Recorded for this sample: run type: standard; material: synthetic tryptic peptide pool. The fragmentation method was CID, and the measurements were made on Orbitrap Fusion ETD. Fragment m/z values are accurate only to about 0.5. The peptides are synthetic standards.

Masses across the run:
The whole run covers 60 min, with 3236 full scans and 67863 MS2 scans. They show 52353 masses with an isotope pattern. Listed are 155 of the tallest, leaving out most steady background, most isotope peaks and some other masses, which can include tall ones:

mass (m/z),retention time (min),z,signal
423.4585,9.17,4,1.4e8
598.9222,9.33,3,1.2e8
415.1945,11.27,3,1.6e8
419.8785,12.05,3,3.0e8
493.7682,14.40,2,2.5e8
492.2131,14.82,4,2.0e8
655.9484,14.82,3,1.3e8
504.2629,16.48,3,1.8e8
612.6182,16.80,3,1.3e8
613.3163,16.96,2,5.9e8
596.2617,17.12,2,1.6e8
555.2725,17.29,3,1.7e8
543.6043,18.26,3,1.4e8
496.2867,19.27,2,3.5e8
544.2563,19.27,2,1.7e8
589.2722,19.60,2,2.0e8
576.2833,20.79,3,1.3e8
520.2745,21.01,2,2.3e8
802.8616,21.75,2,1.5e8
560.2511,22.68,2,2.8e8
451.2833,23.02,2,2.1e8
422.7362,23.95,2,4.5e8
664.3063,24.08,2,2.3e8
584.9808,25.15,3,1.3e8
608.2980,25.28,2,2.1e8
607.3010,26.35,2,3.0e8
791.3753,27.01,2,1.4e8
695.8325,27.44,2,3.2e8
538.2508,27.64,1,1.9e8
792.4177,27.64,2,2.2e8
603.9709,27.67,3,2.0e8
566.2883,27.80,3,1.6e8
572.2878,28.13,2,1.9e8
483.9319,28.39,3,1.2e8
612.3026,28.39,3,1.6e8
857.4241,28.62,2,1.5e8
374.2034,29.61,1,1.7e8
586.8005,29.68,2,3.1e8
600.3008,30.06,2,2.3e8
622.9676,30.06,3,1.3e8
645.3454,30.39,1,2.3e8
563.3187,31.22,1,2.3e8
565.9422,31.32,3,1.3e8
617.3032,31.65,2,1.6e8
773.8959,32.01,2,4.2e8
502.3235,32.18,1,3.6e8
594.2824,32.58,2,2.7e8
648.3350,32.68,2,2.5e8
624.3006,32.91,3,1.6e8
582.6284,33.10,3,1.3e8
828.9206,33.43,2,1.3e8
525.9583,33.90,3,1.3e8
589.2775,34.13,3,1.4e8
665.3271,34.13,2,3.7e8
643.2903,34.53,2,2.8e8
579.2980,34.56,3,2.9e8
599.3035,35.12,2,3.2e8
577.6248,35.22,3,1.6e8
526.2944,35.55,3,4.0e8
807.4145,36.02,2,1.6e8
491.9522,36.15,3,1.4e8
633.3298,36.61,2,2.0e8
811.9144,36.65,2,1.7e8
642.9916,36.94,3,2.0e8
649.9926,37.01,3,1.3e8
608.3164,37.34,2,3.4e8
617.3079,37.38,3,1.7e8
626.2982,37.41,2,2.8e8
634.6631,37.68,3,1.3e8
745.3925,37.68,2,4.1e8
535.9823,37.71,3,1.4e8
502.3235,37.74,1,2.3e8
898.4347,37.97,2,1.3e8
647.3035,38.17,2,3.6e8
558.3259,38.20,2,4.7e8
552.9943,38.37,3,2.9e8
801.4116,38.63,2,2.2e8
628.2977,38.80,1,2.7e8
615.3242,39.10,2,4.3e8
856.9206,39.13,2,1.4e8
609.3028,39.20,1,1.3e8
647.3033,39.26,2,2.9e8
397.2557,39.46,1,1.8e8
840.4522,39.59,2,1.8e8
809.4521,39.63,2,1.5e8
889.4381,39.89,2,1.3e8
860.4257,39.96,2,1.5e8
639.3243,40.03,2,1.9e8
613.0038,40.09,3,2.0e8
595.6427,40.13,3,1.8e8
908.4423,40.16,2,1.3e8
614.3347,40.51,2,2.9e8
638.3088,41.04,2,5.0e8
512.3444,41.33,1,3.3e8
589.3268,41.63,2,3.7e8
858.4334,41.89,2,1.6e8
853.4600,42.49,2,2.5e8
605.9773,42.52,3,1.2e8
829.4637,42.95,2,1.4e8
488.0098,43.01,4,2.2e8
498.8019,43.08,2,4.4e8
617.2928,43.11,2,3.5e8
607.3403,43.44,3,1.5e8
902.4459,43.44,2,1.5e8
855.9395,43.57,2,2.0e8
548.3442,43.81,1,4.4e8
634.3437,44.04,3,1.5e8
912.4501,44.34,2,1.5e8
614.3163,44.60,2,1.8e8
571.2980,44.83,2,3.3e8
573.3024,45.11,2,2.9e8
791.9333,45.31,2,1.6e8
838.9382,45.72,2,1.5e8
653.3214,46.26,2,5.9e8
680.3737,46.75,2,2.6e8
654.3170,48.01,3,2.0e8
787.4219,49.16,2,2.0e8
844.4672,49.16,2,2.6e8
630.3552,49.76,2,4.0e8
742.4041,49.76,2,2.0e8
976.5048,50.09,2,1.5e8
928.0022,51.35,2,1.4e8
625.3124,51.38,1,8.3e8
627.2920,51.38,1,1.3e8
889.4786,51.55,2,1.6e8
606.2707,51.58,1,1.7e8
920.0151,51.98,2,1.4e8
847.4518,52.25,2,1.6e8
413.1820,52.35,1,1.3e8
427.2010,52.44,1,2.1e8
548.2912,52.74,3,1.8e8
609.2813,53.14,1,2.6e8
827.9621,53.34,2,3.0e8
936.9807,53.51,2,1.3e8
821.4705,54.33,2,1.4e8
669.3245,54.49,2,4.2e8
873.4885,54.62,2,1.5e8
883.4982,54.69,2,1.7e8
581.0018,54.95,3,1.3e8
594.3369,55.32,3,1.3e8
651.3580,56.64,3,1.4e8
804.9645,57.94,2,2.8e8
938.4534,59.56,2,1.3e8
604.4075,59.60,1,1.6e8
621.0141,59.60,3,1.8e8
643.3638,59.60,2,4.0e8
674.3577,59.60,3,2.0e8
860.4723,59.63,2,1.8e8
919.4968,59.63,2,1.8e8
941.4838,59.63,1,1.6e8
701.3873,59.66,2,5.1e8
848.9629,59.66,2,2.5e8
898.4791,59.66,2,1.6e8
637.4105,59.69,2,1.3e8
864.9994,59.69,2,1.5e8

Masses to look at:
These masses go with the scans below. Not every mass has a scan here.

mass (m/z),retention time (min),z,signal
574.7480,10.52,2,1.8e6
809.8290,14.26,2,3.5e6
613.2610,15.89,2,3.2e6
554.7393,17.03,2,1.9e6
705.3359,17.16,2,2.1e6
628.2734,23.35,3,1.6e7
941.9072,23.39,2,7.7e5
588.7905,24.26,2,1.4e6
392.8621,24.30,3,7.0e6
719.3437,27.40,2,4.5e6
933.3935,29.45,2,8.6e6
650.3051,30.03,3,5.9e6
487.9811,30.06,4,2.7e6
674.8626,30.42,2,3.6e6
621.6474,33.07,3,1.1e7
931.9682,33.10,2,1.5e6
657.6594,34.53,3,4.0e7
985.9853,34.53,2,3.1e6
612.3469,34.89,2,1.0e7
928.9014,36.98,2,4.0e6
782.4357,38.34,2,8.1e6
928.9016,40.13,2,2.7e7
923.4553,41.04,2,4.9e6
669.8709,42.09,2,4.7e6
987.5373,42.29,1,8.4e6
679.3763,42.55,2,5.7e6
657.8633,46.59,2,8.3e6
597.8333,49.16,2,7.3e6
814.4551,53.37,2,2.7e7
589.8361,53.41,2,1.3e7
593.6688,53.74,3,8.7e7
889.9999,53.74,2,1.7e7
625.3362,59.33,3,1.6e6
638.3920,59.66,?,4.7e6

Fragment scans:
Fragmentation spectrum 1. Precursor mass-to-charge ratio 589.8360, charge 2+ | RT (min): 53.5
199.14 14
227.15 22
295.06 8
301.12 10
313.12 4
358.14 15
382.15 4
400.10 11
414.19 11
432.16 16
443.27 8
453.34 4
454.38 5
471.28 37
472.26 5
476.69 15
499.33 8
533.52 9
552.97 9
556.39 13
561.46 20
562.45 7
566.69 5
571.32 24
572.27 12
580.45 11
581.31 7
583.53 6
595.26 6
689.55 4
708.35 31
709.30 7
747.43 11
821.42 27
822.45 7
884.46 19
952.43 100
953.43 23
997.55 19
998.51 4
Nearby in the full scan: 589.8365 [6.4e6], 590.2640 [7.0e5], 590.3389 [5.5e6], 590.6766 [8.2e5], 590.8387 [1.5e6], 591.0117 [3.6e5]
Suggested sequence: IIMILYHLY (prob. 0.99)
Fragment annotation: 952.43 [y7]; 471.28 [b4]; 708.35 [y5]; 821.42 [y6]; 953.43 [y7 iso1]; 227.15 [b2]; 997.55 [b8]; 884.46 [b7]; 432.16 [y3]; 358.14 [b3]; 476.69 [y7²⁺]; 199.14 [a2]; 556.39 [a5]; 414.19 [y3-H2O]; 747.43 [b6]; 533.52 [y8²⁺]; 295.06 [y2]; 499.33 [b8²⁺]; 709.30 [y5 iso1]; 822.45 [y6 iso1]; 595.26 [y4]; 472.26 [b4 iso1]; 453.34 [b4-H2O]; 998.51 [b8 iso1]

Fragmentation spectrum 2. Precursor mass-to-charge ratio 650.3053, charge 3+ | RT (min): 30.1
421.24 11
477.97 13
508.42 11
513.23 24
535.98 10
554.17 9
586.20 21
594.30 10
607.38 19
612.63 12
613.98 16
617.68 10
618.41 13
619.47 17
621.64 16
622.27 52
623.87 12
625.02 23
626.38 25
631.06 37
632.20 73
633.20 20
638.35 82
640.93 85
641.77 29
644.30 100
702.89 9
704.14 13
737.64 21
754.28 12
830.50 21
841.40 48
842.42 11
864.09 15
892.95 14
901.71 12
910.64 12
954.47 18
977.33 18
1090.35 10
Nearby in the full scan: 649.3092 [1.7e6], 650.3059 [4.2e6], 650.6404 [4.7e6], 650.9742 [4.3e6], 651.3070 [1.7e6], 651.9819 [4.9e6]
Suggested sequence: EC[Carbamidomethyl]GKSC[Carbamidomethyl]C[Carbamidomethyl]ILSQLTQHK (prob. 0.99)
Fragment annotation: 644.30 [precursor-H2O³⁺]; 841.40 [y7]; 626.38 [y5]; 513.23 [y4]; 830.50 [y14²⁺]; 607.38 [y15³⁺]; 954.47 [y8]; 977.33 [b8-H2O]; 892.95 [b15-H2O²⁺]; 704.14 [b6-H2O]; 477.97 [y8²⁺]; 754.28 [y6]; 910.64 [y15²⁺]; 842.42 [y7 iso1]; 421.24 [y7²⁺]

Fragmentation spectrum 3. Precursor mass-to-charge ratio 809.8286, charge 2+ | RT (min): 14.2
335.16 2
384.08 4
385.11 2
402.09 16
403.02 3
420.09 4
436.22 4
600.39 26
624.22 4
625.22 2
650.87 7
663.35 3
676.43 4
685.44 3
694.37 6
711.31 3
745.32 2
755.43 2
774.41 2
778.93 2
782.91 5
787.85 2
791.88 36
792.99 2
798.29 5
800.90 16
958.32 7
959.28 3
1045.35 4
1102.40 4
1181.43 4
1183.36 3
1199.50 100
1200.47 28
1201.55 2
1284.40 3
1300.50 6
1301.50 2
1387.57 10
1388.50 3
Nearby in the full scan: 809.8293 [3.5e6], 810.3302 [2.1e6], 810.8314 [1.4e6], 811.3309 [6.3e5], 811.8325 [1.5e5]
Suggested sequence: AC[Carbamidomethyl]STPGSC[Carbamidomethyl]SSGMTSTK (prob. 0.99)
Fragment annotation: 1199.50 [y12]; 1200.47 [y12 iso1]; 600.39 [y12²⁺]; 800.90 [precursor-H2O²⁺]; 402.09 [b4-H2O]; 1387.57 [y14]; 650.87 [y13²⁺]; 958.32 [y9]; 1300.50 [y13]; 798.29 [y8]; 1102.40 [y11]; 436.22 [y4]; 420.09 [b4]; 1045.35 [y10]; 624.22 [y6]; 1181.43 [y12-H2O]; 1183.36 [b12]; 711.31 [y7]; 959.28 [y9 iso1]; 1284.40 [b13]; 1388.50 [y14 iso1]; 403.02 [b4-H2O iso1]; 774.41 [y15²⁺]; 1301.50 [y13 iso1]; 335.16 [y3]; 625.22 [y6 iso1]

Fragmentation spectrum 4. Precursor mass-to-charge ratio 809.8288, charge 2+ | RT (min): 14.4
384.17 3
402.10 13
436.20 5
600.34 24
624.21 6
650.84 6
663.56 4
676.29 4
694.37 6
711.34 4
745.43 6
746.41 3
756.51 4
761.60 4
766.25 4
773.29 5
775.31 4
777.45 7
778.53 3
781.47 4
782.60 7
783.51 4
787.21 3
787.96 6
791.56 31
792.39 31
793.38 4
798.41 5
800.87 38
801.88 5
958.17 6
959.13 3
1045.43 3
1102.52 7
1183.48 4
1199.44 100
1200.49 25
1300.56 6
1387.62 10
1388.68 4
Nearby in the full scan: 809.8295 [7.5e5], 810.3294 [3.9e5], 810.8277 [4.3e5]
The same precursor as scan 3 and at about the same time. Shared peaks include that scan's y8, y10, y11, y12, y12²⁺, y13, y13²⁺ and y14.
Suggested sequence: AC[Carbamidomethyl]STPGSC[Carbamidomethyl]SSGMTSTK (prob. 0.99)
Fragment annotation: 1199.44 [y12]; 800.87 [precursor-H2O²⁺]; 1200.49 [y12 iso1]; 600.34 [y12²⁺]; 402.10 [b4-H2O]; 1387.62 [y14]; 1102.52 [y11]; 1300.56 [y13]; 650.84 [y13²⁺]; 624.21 [y6]; 798.41 [y8]; 436.20 [y4]; 781.47 [y8-NH3]; 1183.48 [b12]; 1388.68 [y14 iso1]; 711.34 [y7]; 1045.43 [y10]

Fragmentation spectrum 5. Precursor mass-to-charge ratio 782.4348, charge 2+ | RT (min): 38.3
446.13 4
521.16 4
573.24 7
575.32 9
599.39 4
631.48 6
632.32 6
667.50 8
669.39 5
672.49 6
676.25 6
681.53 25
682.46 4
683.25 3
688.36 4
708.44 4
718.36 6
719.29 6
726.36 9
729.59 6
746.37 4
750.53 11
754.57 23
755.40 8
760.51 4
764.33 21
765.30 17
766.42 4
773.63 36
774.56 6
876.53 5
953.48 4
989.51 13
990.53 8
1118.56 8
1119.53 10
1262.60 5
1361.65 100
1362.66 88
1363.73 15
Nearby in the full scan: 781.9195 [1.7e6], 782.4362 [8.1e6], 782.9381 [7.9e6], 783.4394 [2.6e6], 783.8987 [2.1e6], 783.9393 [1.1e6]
Suggested sequence: LLIYKASSLESGVPS (prob. 0.99)
Fragment annotation: 1361.65 [b13]; 1362.66 [b13 iso1]; 773.63 [precursor-H2O²⁺]; 681.53 [b13²⁺]; 989.51 [b9]; 726.36 [y14²⁺]; 575.32 [y6]; 1118.56 [b10]; 990.53 [b9 iso1]; 631.48 [b5]; 1262.60 [b12]; 876.53 [b8]; 669.39 [y13²⁺]; 688.36 [y7]; 446.13 [y5]

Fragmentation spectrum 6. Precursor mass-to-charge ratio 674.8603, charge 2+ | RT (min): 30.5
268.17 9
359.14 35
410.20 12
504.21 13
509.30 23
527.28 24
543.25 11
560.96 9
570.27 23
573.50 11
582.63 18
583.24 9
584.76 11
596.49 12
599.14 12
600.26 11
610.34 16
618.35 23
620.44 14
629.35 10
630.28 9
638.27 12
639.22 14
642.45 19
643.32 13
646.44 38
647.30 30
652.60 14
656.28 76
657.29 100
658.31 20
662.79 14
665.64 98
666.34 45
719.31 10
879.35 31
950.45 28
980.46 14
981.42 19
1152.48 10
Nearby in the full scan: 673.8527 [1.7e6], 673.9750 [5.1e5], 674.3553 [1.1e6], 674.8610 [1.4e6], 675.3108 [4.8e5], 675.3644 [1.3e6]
Suggested sequence: LATLAC[Carbamidomethyl]TPISSSK (prob. 0.90)
Fragment annotation: 665.64 [precursor-H2O²⁺]; 879.35 [y8]; 950.45 [y9]; 618.35 [y6]; 504.21 [y5-NH3]; 719.31 [y7]; 268.17 [b3-H2O]

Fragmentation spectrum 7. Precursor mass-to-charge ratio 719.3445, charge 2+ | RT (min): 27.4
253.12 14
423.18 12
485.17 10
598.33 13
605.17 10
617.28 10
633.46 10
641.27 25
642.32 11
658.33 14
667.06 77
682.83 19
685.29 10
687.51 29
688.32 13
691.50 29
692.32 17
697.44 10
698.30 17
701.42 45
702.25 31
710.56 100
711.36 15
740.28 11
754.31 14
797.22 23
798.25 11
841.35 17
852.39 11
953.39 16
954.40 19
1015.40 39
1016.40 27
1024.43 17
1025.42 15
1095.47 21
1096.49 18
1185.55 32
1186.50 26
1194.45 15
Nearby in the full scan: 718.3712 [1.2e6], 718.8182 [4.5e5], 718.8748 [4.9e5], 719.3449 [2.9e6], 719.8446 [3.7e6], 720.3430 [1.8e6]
Suggested sequence: GDGIAARGPGYGIM[Oxidation]S (prob. 0.99)
Fragment annotation: 710.56 [precursor-H2O²⁺]; 667.06 [b14²⁺]; 1015.40 [b11]; 1185.55 [b13]; 1016.40 [b11 iso1]; 1186.50 [b13 iso1]; 641.27 [b7]; 797.22 [y8]; 1095.47 [y11]; 1096.49 [y11 iso1]; 698.30 [b8]; 1024.43 [y10]; 953.39 [y9]; 253.12 [y2]; 423.18 [y4]; 740.28 [y7]; 642.32 [b7 iso1]; 852.39 [b10]; 798.25 [y8 iso1]; 485.17 [b6]; 633.46 [y13²⁺]

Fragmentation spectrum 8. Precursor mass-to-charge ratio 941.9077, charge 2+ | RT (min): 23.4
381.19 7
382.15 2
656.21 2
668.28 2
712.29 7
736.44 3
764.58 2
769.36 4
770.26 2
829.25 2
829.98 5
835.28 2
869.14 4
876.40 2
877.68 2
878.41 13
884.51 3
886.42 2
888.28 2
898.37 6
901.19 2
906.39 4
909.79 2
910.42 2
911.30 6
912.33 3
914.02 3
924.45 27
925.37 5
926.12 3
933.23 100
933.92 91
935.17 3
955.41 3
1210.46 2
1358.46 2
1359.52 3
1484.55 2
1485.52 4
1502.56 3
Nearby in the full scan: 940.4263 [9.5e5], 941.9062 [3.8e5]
Suggested sequence: QPGEIC[Carbamidomethyl]NEADLC[Carbamidomethyl]DPHK (prob. 0.99)
Fragment annotation: 933.23 [precursor-H2O²⁺]; 381.19 [y3]; 911.30 [b8-NH3]; 769.36 [y6]; 1485.52 [b13-NH3]; 1359.52 [a12]; 1502.56 [b13]; 884.51 [y7]; 912.33 [b8-NH3 iso1]; 955.41 [y8]; 736.44 [y12²⁺]; 1484.55 [b13-H2O]; 910.42 [b8-H2O]; 656.21 [y5]; 770.26 [y6 iso1]; 1358.46 [y11]; 382.15 [y3 iso1]; 668.28 [b6-NH3]; 1210.46 [b11-NH3]

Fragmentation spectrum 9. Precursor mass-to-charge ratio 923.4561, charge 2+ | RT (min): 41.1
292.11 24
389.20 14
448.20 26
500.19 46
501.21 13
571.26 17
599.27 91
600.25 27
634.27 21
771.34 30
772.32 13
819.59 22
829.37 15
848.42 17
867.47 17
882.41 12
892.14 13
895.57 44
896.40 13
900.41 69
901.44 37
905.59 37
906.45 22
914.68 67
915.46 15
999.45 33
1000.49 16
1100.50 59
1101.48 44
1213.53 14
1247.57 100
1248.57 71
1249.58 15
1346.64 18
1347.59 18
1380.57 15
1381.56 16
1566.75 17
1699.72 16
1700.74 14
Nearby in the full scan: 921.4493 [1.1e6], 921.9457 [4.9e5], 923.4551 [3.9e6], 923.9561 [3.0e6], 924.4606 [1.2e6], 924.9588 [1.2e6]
Suggested sequence: [Gln->pyro-Glu]-QPYQVFTVEHSVSVDK (prob. 0.99)
Fragment annotation: 1247.57 [y11]; 599.27 [b5]; 1248.57 [y11 iso1]; 900.41 [y8]; 914.68 [precursor-H2O²⁺]; 1100.50 [y10]; 500.19 [b4]; 1101.48 [y10 iso1]; 901.44 [y8 iso1]; 999.45 [y9]; 771.34 [y7]; 600.25 [b5 iso1]; 448.20 [y4]; 819.59 [y14²⁺]; 634.27 [y6]; 1346.64 [y12]; 1347.59 [y12 iso1]; 571.26 [a5]; 1566.75 [b14-H2O]; 1381.56 [b12-NH3]; 1000.49 [y9 iso1]; 1699.72 [b15]; 1380.57 [b12-H2O]; 829.37 [b7-H2O]; 1700.74 [b15 iso1]; 772.32 [y7 iso1]; 501.21 [b4 iso1]; 882.41 [y8-H2O]

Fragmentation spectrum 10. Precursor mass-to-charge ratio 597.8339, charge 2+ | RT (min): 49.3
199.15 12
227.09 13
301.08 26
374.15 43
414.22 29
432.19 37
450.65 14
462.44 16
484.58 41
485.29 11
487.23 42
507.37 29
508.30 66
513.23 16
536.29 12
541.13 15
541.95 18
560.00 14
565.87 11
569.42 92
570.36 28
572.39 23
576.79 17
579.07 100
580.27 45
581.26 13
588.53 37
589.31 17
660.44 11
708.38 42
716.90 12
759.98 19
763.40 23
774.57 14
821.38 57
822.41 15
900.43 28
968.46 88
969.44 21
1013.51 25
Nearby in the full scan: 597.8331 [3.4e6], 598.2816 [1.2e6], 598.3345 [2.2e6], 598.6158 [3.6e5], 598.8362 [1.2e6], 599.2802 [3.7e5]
Relative to scan 1, the neutral mass is about 16.00 Da heavier. Shared peaks include that scan's b2, y3, y5 and y6. Moved by the same mass: that scan's b3 to 374.15, b4 to 487.23, b6 to 763.40, b7 to 900.43, b8 to 1013.51.
Suggested sequence: IIM[Oxidation]ILYHLY (prob. 0.99)
Fragment annotation: 968.46 [y7]; 821.38 [y6]; 374.15 [b3]; 708.38 [y5]; 487.23 [b4]; 484.58 [y7²⁺]; 588.53 [precursor-H2O²⁺]; 432.19 [y3]; 507.37 [b8²⁺]; 414.22 [y3-H2O]; 900.43 [b7]; 1013.51 [b8]; 763.40 [b6]; 969.44 [y7 iso1]; 822.41 [y6 iso1]; 450.65 [b7²⁺]; 227.09 [b2]; 199.15 [a2]

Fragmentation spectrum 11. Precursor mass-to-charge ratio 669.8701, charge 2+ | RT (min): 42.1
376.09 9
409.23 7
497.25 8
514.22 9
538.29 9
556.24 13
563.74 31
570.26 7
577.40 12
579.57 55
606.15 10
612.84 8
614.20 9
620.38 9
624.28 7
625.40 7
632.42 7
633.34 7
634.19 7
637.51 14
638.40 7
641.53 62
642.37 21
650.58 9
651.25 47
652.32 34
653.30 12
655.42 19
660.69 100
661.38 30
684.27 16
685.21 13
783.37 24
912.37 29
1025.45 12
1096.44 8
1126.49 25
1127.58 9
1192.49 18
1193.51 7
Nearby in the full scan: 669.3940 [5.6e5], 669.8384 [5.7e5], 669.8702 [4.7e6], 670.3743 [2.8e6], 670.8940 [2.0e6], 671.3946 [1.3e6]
Suggested sequence: VLTLEVNM[Oxidation]YIK (prob. 0.99)
Fragment annotation: 660.69 [precursor-H2O²⁺]; 563.74 [y9²⁺]; 912.37 [y7]; 1126.49 [y9]; 783.37 [y6]; 655.42 [b6]; 1192.49 [b10]; 684.27 [y5]; 556.24 [b5]; 1025.45 [y8]; 620.38 [y10²⁺]; 538.29 [b5-H2O]; 1127.58 [y9 iso1]; 570.26 [y4]; 409.23 [b4-H2O]; 1193.51 [b10 iso1]

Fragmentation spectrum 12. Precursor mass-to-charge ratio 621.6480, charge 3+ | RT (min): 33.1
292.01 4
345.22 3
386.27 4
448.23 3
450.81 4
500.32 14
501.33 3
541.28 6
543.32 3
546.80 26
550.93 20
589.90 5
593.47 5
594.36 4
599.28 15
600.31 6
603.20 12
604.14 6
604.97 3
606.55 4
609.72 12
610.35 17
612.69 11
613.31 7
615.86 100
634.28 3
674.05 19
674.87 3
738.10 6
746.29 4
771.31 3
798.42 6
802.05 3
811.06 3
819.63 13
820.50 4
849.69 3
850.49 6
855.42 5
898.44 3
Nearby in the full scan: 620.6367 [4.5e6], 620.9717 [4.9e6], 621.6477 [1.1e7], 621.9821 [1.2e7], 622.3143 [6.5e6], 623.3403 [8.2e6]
Relative to scan 9, the neutral mass is about 17.02 Da heavier. The peaks in common include that scan's y4, y6, y7 and y14²⁺.
Suggested sequence: QPYQVFTVEHSVSVDK (prob. 0.99)
Fragment annotation: 546.80 [b9²⁺ or y14³⁺]; 550.93 [y10²⁺]; 674.05 [y12²⁺]; 599.28 [b5-NH3]; 500.32 [y9²⁺]; 819.63 [y14²⁺]; 738.10 [y13²⁺]; 600.31 [b5-NH3 iso1]; 450.81 [y8²⁺]; 771.31 [y7]; 448.23 [y4]; 634.28 [y6]

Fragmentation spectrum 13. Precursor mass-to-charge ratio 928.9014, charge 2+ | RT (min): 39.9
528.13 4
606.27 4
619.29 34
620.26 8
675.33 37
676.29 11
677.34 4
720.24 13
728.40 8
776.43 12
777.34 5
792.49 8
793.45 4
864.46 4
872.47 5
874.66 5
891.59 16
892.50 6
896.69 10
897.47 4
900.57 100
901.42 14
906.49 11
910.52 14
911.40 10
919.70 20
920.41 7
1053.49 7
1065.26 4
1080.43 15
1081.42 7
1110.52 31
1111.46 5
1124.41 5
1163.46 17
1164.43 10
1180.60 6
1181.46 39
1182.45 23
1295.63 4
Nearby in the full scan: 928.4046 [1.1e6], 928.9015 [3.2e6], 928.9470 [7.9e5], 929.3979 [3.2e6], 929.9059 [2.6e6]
Suggested sequence: C[Pyro-carbamidomethyl]EEC[Carbamidomethyl]GKGFNWSSALTK (prob. 0.70); something unlisted (prob. 0.30)
Fragment annotation: 619.29 [b5]; 1110.52 [y10]; 919.70 [precursor-H2O²⁺]; 776.43 [a7]; 906.49 [y8]; 792.49 [y7]; 620.26 [b5 iso1]; 728.40 [y13²⁺]; 1053.49 [y9]; 1111.46 [y10 iso1]; 793.45 [y7 iso1]; 606.27 [y6]; 1065.26 [b9]; 1295.63 [y12]

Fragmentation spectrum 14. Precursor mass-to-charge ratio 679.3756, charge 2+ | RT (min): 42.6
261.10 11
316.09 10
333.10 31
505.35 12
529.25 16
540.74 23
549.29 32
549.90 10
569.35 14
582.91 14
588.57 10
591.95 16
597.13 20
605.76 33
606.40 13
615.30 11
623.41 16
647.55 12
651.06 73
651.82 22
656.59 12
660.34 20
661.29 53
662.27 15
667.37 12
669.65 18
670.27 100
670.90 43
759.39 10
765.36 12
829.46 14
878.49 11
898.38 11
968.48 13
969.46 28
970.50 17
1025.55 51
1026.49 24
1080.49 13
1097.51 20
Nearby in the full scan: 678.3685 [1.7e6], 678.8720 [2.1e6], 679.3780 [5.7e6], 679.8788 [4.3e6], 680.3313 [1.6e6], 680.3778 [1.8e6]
Suggested sequence: QGFPVGKGLAAALE (prob. 0.90)
Fragment annotation: 670.27 [precursor-H2O²⁺]; 1025.55 [y11]; 605.76 [b13²⁺]; 549.29 [b12²⁺]; 333.10 [b3]; 1097.51 [b12]; 529.25 [b5]; 829.46 [y9]; 569.35 [y6-H2O or b6-NH3]; 1080.49 [b12-NH3]; 261.10 [y2]; 615.30 [y13²⁺]; 316.09 [b3-NH3]

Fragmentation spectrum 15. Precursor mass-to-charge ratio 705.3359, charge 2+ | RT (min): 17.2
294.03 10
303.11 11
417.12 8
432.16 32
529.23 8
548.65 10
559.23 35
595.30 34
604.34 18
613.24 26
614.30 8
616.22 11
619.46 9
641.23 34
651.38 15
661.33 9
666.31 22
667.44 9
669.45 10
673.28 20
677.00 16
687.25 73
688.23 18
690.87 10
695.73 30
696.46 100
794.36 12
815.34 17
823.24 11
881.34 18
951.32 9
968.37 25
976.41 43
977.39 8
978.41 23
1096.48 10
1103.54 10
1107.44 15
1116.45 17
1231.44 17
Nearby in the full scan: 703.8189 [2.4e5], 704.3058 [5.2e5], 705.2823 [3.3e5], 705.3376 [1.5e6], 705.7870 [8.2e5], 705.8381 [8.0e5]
Suggested sequence: AIEQSSQAYEQR (prob. 0.99)
Fragment annotation: 696.46 [precursor-H2O²⁺]; 595.30 [y4]; 432.16 [y3]; 613.24 [y10²⁺]; 968.37 [y8]; 978.41 [b9]; 666.31 [y5]; 881.34 [y7]; 604.34 [y10-H2O²⁺]; 815.34 [b8]; 1107.44 [b10]; 794.36 [y6]; 303.11 [y2]; 616.22 [b6]; 548.65 [y9²⁺]; 1096.48 [y9]; 667.44 [y5 iso1]; 529.23 [b5]

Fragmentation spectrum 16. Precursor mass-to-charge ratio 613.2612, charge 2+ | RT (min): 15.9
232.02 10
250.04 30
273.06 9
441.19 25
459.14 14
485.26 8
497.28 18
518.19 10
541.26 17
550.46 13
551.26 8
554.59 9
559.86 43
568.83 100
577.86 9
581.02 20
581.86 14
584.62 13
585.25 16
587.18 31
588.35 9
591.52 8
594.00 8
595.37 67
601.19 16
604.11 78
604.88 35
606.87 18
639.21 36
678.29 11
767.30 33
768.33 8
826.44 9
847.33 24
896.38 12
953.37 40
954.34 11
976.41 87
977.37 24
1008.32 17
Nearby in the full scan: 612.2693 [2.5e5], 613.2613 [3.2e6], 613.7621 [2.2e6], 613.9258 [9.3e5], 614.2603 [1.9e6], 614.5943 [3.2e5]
Suggested sequence: GSGAGEKPYEC[Carbamidomethyl]A (prob. 0.99)
Fragment annotation: 568.83 [b11²⁺]; 976.41 [b10]; 604.11 [precursor-H2O²⁺]; 953.37 [y8]; 639.21 [y5]; 767.30 [y6]; 587.18 [b7]; 250.04 [y2]; 441.19 [b6-H2O]; 977.37 [b10 iso1]; 847.33 [b9]; 541.26 [y10²⁺]; 585.25 [y11²⁺]; 459.14 [b6]; 896.38 [y7]; 954.34 [y8 iso1]; 232.02 [y2-H2O]; 588.35 [b7 iso1]; 273.06 [b4]; 768.33 [y6 iso1]

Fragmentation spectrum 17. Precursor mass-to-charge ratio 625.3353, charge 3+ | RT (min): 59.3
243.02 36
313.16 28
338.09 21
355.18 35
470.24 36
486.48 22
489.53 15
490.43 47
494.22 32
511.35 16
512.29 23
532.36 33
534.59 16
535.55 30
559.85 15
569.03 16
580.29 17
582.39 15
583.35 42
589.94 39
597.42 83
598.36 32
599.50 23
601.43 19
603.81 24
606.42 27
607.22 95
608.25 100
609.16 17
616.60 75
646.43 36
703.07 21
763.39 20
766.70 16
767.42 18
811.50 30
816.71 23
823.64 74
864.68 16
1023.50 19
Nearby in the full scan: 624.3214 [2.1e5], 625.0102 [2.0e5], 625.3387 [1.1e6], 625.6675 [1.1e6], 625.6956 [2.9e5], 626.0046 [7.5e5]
Suggested sequence: DLINHYFC[Carbamidomethyl]DLLPLLK (prob. 0.99)
Fragment annotation: 823.64 [y13²⁺]; 583.35 [y5]; 589.94 [b9²⁺]; 470.24 [y4]; 646.43 [b10²⁺]; 355.18 [y3-H2O]; 532.36 [b8²⁺]; 811.50 [y7]; 486.48 [y8²⁺]; 703.07 [b11²⁺]; 864.68 [b14²⁺]; 766.70 [y12²⁺]; 559.85 [y9²⁺]

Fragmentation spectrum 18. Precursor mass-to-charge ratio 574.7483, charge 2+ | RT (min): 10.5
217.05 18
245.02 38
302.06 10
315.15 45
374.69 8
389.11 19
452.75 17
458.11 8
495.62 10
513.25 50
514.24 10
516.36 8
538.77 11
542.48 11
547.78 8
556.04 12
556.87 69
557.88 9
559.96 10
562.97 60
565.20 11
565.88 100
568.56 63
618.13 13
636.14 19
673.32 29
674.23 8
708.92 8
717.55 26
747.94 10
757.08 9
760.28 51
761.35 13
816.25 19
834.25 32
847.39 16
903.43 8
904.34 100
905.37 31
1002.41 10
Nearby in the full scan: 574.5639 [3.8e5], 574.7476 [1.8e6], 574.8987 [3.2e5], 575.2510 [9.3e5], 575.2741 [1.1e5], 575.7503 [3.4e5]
Suggested sequence: DEGSSC[Carbamidomethyl]PTPAK (prob. 0.99)
Fragment annotation: 565.88 [precursor-H2O²⁺]; 904.34 [y9]; 760.28 [y7]; 513.25 [y5]; 315.15 [y3]; 245.02 [b2]; 834.25 [b8]; 905.37 [y9 iso1]; 673.32 [y6]; 816.25 [b8-H2O]; 389.11 [b4]; 636.14 [b6]; 217.05 [a2]; 452.75 [y9²⁺]; 847.39 [y8]; 761.35 [y7 iso1]; 618.13 [b6-H2O]; 1002.41 [b10]; 514.24 [y5 iso1]; 302.06 [b3]; 458.11 [b5-H2O]; 674.23 [y6 iso1]; 903.43 [a9]

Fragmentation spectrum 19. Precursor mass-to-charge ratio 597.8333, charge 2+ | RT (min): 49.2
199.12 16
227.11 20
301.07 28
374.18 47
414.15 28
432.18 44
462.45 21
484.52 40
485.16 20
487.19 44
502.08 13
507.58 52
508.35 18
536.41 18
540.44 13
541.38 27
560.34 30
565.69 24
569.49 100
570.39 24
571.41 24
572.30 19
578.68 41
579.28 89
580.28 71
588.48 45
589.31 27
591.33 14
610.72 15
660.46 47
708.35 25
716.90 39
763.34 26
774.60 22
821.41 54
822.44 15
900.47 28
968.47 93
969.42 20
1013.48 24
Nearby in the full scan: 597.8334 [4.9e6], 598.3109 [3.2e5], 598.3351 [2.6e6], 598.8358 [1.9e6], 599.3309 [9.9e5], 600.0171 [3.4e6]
The same precursor as scan 10 and at about the same time. Recurring here: scan 10's b4, b6, b7, b8, y3, y5, y6 and y7.
Suggested sequence: IIM[Oxidation]ILYHLY (prob. 0.99)
Fragment annotation: 968.47 [y7]; 821.41 [y6]; 374.18 [b3]; 588.48 [precursor-H2O²⁺]; 487.19 [b4]; 432.18 [y3]; 900.47 [b7]; 414.15 [y3-H2O]; 541.38 [y8²⁺]; 763.34 [b6]; 708.35 [y5]; 1013.48 [b8]; 227.11 [b2]; 969.42 [y7 iso1]; 485.16 [y7²⁺]; 199.12 [a2]; 822.44 [y6 iso1]

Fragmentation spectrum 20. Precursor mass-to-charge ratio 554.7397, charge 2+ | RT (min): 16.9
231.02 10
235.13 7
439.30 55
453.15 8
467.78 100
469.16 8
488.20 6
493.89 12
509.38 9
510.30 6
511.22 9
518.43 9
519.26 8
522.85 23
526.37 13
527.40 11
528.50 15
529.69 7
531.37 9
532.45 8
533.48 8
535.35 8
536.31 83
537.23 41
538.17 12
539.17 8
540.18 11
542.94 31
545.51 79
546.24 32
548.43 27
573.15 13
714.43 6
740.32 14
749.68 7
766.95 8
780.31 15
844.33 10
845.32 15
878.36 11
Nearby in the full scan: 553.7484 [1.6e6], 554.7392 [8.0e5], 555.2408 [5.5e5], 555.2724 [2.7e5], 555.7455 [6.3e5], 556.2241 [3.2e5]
Suggested sequence: SSGPPM[Oxidation]PHAPD (prob. 0.99)
Fragment annotation: 467.78 [y9²⁺]; 536.31 [y5]; 545.51 [precursor-H2O²⁺]; 439.30 [y4 or y8²⁺]; 780.31 [y7]; 573.15 [b6]; 878.36 [b9]; 231.02 [y2]; 511.22 [y10²⁺]; 488.20 [b10²⁺]

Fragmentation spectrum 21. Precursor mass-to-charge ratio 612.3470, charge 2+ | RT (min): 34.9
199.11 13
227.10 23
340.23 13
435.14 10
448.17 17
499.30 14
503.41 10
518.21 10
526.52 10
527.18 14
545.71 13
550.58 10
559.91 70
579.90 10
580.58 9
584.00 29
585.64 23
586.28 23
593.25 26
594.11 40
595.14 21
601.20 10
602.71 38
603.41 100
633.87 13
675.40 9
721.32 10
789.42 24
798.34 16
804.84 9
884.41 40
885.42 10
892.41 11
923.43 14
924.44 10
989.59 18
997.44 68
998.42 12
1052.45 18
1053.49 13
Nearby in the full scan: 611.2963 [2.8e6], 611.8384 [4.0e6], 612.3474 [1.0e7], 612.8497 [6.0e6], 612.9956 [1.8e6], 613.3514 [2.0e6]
Suggested sequence: LLIYKASSLES (prob. 0.99)
Fragment annotation: 603.41 [precursor-H2O²⁺]; 559.91 [b10²⁺]; 997.44 [y9]; 884.41 [y8]; 593.25 [y6]; 789.42 [b7]; 227.10 [b2]; 989.59 [b9]; 499.30 [y9²⁺]; 199.11 [a2]; 340.23 [b3]; 998.42 [y9 iso1]; 885.42 [y8 iso1]; 503.41 [b4]; 721.32 [y7]; 435.14 [y4]

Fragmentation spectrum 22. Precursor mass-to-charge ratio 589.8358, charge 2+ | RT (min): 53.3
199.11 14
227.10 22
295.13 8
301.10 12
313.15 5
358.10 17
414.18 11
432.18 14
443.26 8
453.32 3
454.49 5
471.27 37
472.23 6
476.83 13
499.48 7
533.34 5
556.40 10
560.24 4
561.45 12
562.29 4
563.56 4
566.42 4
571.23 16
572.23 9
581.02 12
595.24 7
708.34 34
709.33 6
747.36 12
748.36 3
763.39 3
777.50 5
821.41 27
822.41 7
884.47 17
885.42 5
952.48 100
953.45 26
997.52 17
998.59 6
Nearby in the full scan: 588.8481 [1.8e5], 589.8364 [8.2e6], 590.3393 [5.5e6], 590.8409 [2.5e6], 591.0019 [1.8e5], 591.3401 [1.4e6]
The same precursor as scan 1 and at about the same time. Recurring here: scan 1's y2, y3, y4, y5, y6, y7, y7²⁺ and y8²⁺.
Suggested sequence: IIMILYHLY (prob. 0.99)
Fragment annotation: 952.48 [y7]; 471.27 [b4]; 708.34 [y5]; 821.41 [y6]; 953.45 [y7 iso1]; 227.10 [b2]; 884.47 [b7]; 997.52 [b8]; 358.10 [b3]; 199.11 [a2]; 432.18 [y3]; 476.83 [y7²⁺]; 581.02 [precursor-H2O²⁺]; 747.36 [b6]; 414.18 [y3-H2O]; 556.40 [a5]; 295.13 [y2]; 443.26 [a4]; 822.41 [y6 iso1]; 595.24 [y4]; 472.23 [b4 iso1]; 709.33 [y5 iso1]; 998.59 [b8 iso1]; 533.34 [y8²⁺]; 885.42 [b7 iso1]; 566.42 [b5-H2O]; 748.36 [b6 iso1]; 453.32 [b4-H2O]

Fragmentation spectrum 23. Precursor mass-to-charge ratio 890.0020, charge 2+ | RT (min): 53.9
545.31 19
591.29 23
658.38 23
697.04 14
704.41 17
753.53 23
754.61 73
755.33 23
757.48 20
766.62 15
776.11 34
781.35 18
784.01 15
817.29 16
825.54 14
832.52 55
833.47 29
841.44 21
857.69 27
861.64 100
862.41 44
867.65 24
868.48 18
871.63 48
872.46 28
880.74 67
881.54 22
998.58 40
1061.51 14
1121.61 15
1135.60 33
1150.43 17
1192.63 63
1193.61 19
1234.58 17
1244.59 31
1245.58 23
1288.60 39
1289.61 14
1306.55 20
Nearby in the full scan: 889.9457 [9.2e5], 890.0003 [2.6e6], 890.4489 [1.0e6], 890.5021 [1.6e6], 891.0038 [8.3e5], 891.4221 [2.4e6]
Suggested sequence: DLGTSLGHLQVLWLAR (prob. 0.99)
Fragment annotation: 880.74 [precursor-H2O²⁺]; 1192.63 [y10]; 832.52 [y15²⁺]; 998.58 [y8]; 776.11 [y14²⁺]; 1135.60 [y9]; 658.38 [y5]; 757.48 [y6]; 1193.61 [y10 iso1]; 545.31 [y4]; 781.35 [b8]; 1234.58 [b12]; 1121.61 [b11]; 697.04 [y12²⁺]

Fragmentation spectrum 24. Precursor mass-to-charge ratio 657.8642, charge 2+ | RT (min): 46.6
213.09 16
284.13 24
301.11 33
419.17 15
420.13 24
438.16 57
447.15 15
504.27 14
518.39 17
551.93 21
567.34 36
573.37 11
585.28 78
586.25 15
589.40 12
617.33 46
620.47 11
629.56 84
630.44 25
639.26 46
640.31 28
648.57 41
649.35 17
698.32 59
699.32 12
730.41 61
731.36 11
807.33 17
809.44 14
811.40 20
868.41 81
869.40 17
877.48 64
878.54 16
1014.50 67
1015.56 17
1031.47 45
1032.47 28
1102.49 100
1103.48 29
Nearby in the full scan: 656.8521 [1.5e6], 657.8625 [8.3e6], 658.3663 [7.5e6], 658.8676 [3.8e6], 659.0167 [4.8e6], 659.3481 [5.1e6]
Suggested sequence: VIAYGLLFHPNA (prob. 0.99)
Fragment annotation: 1102.49 [y10]; 868.41 [y8]; 585.28 [y5]; 1014.50 [b9]; 877.48 [b8]; 730.41 [b7]; 698.32 [y6]; 438.16 [y4]; 617.33 [b6]; 1031.47 [y9]; 648.57 [precursor-H2O²⁺]; 301.11 [y3]; 1103.48 [y10 iso1]; 1032.47 [y9 iso1]; 284.13 [b3]; 420.13 [y4-H2O]; 551.93 [y10²⁺]; 811.40 [y7]; 869.40 [y8 iso1]; 1015.56 [b9 iso1]; 878.54 [b8 iso1]; 213.09 [b2]; 419.17 [a4]; 586.25 [y5 iso1]; 447.15 [b4]; 504.27 [b5]; 699.32 [y6 iso1]; 731.36 [b7 iso1]

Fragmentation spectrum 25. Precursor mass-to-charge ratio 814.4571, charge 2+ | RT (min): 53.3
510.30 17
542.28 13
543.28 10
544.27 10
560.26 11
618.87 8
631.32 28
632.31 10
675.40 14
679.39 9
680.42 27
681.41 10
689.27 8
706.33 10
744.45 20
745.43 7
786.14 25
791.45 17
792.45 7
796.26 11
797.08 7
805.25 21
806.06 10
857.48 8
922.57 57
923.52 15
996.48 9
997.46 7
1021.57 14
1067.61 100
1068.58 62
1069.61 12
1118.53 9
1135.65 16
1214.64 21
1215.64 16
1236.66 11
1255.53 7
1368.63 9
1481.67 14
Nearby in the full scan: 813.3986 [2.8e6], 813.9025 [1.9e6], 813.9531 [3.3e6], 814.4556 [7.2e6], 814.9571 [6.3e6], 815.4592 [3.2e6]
Suggested sequence: YDITNVLEGIHLIK (prob. 0.99)
Fragment annotation: 922.57 [y8]; 680.42 [y6]; 805.25 [precursor-H2O²⁺]; 510.30 [y4]; 791.45 [y7-H2O]; 1135.65 [y10]; 923.52 [y8 iso1]; 1021.57 [y9]; 1481.67 [b13]; 675.40 [y12²⁺]; 1236.66 [y11]; 681.41 [y6 iso1]; 706.33 [b6]; 1368.63 [b12]; 1118.53 [b10]; 618.87 [y11²⁺]; 689.27 [b6-NH3]; 1255.53 [b11]

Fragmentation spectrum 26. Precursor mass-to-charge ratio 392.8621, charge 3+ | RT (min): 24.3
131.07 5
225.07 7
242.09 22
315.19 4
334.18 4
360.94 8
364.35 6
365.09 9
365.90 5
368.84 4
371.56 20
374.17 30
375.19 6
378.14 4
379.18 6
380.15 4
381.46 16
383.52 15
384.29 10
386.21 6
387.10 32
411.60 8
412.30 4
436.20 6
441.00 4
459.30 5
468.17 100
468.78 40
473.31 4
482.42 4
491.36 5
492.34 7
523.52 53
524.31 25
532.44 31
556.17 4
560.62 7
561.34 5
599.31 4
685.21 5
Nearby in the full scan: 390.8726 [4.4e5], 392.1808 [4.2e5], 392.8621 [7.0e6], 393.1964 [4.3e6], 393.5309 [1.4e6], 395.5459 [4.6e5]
Suggested sequence: LQIHEDFM[Oxidation]K (prob. 0.99)
Fragment annotation: 468.17 [y7²⁺]; 387.10 [precursor-H2O³⁺]; 532.44 [y8²⁺]; 242.09 [b2]; 411.60 [y6²⁺]; 225.07 [b2-NH3]; 492.34 [b4]; 685.21 [y5]; 556.17 [y4]; 368.84 [b6²⁺]

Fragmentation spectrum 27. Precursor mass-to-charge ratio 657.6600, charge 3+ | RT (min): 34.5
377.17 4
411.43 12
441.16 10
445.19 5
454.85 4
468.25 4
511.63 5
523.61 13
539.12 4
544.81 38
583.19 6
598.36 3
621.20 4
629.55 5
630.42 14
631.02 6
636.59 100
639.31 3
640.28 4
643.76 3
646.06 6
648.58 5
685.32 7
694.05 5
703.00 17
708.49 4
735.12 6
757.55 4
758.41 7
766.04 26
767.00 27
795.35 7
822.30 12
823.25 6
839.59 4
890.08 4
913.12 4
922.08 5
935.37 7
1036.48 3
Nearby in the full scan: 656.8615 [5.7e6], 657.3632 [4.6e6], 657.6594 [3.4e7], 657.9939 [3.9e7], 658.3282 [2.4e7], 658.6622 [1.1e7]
Against scan 26, the neutral mass is about 794.39 Da heavier. Shared peaks include that scan's y5 and y6²⁺. Moved by the same mass, divided by the ion's charge: that scan's b2 to 1036.48 (b9 here), b6²⁺ to 766.04 (b13²⁺ here).
Suggested sequence: [Gln->pyro-Glu]-QIDVKNNLQIHEDFM[Oxidation]K (prob. 0.99)
Fragment annotation: 544.81 [y13³⁺]; 767.00 [y12²⁺]; 766.04 [b13²⁺]; 703.00 [y11²⁺]; 523.61 [y8-NH3²⁺ or y8-H2O²⁺]; 822.30 [y6]; 411.43 [y6²⁺]; 441.16 [y3]; 935.37 [y7]; 685.32 [y5]; 795.35 [b7]; 823.25 [y6 iso1]; 913.12 [b15²⁺]; 839.59 [b14²⁺]; 708.49 [b12²⁺]; 454.85 [b8²⁺]; 1036.48 [b9]; 643.76 [b11²⁺]

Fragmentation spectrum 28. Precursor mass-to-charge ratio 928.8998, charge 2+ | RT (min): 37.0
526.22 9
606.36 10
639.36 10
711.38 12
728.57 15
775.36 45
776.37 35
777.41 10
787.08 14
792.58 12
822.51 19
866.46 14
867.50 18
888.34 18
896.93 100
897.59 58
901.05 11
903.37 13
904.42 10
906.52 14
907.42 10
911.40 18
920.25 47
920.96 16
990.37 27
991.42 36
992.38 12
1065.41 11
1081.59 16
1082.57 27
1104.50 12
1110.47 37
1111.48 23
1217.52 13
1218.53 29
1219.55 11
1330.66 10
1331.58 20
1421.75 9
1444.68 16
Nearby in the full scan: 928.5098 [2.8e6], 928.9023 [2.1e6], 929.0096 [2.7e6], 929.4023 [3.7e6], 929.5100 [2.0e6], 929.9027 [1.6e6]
Suggested sequence: C[Pyro-carbamidomethyl]EEC[Carbamidomethyl]GKGFNWSSALTK (prob. 0.40); something unlisted (prob. 0.60)
Fragment annotation: 920.25 [precursor-H2O²⁺]; 775.36 [y7-NH3]; 1110.47 [y10]; 1111.48 [y10 iso1]; 728.57 [y13²⁺]; 906.52 [y8]; 787.08 [b7-NH3]; 792.58 [y7]; 1065.41 [b9]; 907.42 [y8 iso1]; 606.36 [y6]

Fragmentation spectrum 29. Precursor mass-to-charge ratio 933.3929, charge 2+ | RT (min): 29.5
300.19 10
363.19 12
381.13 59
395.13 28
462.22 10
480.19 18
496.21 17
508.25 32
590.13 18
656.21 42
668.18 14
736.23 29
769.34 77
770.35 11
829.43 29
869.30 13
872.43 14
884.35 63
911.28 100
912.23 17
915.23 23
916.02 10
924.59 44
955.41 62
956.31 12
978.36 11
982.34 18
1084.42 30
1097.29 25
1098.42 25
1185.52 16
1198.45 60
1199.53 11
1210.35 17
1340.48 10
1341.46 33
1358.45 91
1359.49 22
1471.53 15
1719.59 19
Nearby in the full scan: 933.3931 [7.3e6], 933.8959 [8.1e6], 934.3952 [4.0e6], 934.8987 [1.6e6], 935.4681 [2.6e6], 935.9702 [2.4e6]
Against scan 8, this peptide measures about 17.03 Da lighter. Shared peaks include scan 8's y3, y5, y6, y7, y8, y11 and y12²⁺.
Suggested sequence: [Gln->pyro-Glu]-QPGEIC[Carbamidomethyl]NEADLC[Carbamidomethyl]DPHK (prob. 0.99)
Fragment annotation: 911.28 [b8]; 1358.45 [y11]; 769.34 [y6]; 884.35 [y7]; 955.41 [y8]; 1198.45 [y10]; 381.13 [y3]; 924.59 [precursor-H2O²⁺]; 656.21 [y5]; 1341.46 [y11-NH3]; 508.25 [b5]; 1084.42 [y9]; 829.43 [y14²⁺]; 736.23 [y12²⁺]; 395.13 [b4]; 1097.29 [b10]; 1359.49 [y11 iso1]; 1719.59 [b15]; 982.34 [b9]; 480.19 [a5]; 912.23 [b8 iso1]; 496.21 [y4]; 1210.35 [b11]; 1471.53 [y12]; 668.18 [b6]; 363.19 [y3-H2O]; 956.31 [y8 iso1]; 770.35 [y6 iso1]; 1199.53 [y10 iso1]; 1340.48 [y11-H2O]

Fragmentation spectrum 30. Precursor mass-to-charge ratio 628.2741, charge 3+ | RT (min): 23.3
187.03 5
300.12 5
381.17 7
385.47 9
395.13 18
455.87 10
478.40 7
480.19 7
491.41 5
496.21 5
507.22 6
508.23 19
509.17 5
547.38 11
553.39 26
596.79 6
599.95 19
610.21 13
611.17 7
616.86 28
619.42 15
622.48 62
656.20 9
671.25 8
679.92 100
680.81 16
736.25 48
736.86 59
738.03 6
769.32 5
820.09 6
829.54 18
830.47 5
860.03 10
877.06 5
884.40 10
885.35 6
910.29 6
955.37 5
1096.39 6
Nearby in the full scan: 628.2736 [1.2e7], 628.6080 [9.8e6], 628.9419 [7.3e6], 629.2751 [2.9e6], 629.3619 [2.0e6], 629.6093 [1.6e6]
The same neutral mass as scan 8, at another charge and at about the same time. The peaks in common include that scan's y3, y5, y6, y7, y8 and y12²⁺.
Suggested sequence: QPGEIC[Carbamidomethyl]NEADLC[Carbamidomethyl]DPHK (prob. 0.99)
Fragment annotation: 679.92 [y11²⁺]; 622.48 [precursor-H2O³⁺]; 736.25 [y12²⁺]; 553.39 [y14³⁺]; 599.95 [y10²⁺]; 508.23 [b5-NH3]; 395.13 [b4-NH3]; 829.54 [y14²⁺]; 547.38 [y14-H2O³⁺]; 860.03 [b15-H2O²⁺]; 884.40 [y7]; 455.87 [b8-H2O²⁺]; 656.20 [y5]; 385.47 [y6²⁺]; 381.17 [y3]; 478.40 [y8²⁺]; 885.35 [y7 iso1]; 507.22 [b5-H2O]; 1096.39 [b10-H2O]; 910.29 [b8-H2O]; 769.32 [y6]; 955.37 [y8]; 496.21 [y4]; 509.17 [b5-NH3 iso1]

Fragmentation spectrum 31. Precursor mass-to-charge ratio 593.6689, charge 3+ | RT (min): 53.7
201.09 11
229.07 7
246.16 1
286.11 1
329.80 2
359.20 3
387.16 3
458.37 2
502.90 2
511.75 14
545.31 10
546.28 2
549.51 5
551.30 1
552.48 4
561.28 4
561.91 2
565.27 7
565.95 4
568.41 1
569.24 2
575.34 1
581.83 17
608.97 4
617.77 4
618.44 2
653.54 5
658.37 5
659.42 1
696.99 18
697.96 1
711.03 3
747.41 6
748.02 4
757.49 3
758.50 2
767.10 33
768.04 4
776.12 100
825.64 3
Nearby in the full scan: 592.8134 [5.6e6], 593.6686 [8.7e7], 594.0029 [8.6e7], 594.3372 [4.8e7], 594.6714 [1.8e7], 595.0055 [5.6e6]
The same neutral mass as scan 23, at another charge and at about the same time. Shared peaks include that scan's y4, y5, y6, y12²⁺ and y14²⁺.
Suggested sequence: DLGTSLGHLQVLWLAR (prob. 0.99)
Fragment annotation: 776.12 [y14²⁺]; 767.10 [y14-H2O²⁺ or b14²⁺]; 696.99 [y12²⁺]; 511.75 [b10²⁺]; 201.09 [a2]; 545.31 [y4]; 747.41 [y13²⁺]; 658.37 [y5]; 653.54 [y11²⁺]; 617.77 [b12²⁺]; 561.28 [b11²⁺]; 757.49 [y6]; 711.03 [b13²⁺]; 387.16 [b4]; 359.20 [y3]; 569.24 [b6-H2O]; 546.28 [y4 iso1]; 659.42 [y5 iso1]; 286.11 [b3]; 246.16 [y2]

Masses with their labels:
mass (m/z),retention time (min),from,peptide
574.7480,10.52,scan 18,DEGSSC[Carbamidomethyl]PTPAK
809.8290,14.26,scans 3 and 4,AC[Carbamidomethyl]STPGSC[Carbamidomethyl]SSGMTSTK
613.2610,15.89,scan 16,GSGAGEKPYEC[Carbamidomethyl]A
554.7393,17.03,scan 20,SSGPPM[Oxidation]PHAPD
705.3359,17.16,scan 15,AIEQSSQAYEQR
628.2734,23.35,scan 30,QPGEIC[Carbamidomethyl]NEADLC[Carbamidomethyl]DPHK
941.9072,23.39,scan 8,QPGEIC[Carbamidomethyl]NEADLC[Carbamidomethyl]DPHK
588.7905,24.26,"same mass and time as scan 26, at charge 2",LQIHEDFM[Oxidation]K
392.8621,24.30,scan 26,LQIHEDFM[Oxidation]K
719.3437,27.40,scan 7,GDGIAARGPGYGIM[Oxidation]S
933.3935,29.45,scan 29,[Gln->pyro-Glu]-QPGEIC[Carbamidomethyl]NEADLC[Carbamidomethyl]DPHK
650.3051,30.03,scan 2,EC[Carbamidomethyl]GKSC[Carbamidomethyl]C[Carbamidomethyl]ILSQLTQHK
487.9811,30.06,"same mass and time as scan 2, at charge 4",EC[Carbamidomethyl]GKSC[Carbamidomethyl]C[Carbamidomethyl]ILSQLTQHK
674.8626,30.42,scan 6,LATLAC[Carbamidomethyl]TPISSSK
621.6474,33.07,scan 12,QPYQVFTVEHSVSVDK
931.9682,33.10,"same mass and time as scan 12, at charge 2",QPYQVFTVEHSVSVDK
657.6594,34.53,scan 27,[Gln->pyro-Glu]-QIDVKNNLQIHEDFM[Oxidation]K
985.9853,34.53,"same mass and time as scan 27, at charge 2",[Gln->pyro-Glu]-QIDVKNNLQIHEDFM[Oxidation]K
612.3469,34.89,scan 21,LLIYKASSLES
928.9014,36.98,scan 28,C[Pyro-carbamidomethyl]EEC[Carbamidomethyl]GKGFNWSSALTK (only a guess)
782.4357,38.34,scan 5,LLIYKASSLESGVPS
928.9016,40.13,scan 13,C[Pyro-carbamidomethyl]EEC[Carbamidomethyl]GKGFNWSSALTK (uncertain)
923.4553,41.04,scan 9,[Gln->pyro-Glu]-QPYQVFTVEHSVSVDK
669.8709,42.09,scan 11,VLTLEVNM[Oxidation]YIK
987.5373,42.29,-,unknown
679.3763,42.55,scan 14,QGFPVGKGLAAALE
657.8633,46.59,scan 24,VIAYGLLFHPNA
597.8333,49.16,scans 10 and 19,IIM[Oxidation]ILYHLY
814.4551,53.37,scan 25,YDITNVLEGIHLIK
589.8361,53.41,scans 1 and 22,IIMILYHLY
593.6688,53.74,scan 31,DLGTSLGHLQVLWLAR
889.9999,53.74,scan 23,DLGTSLGHLQVLWLAR
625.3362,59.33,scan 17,DLINHYFC[Carbamidomethyl]DLLPLLK
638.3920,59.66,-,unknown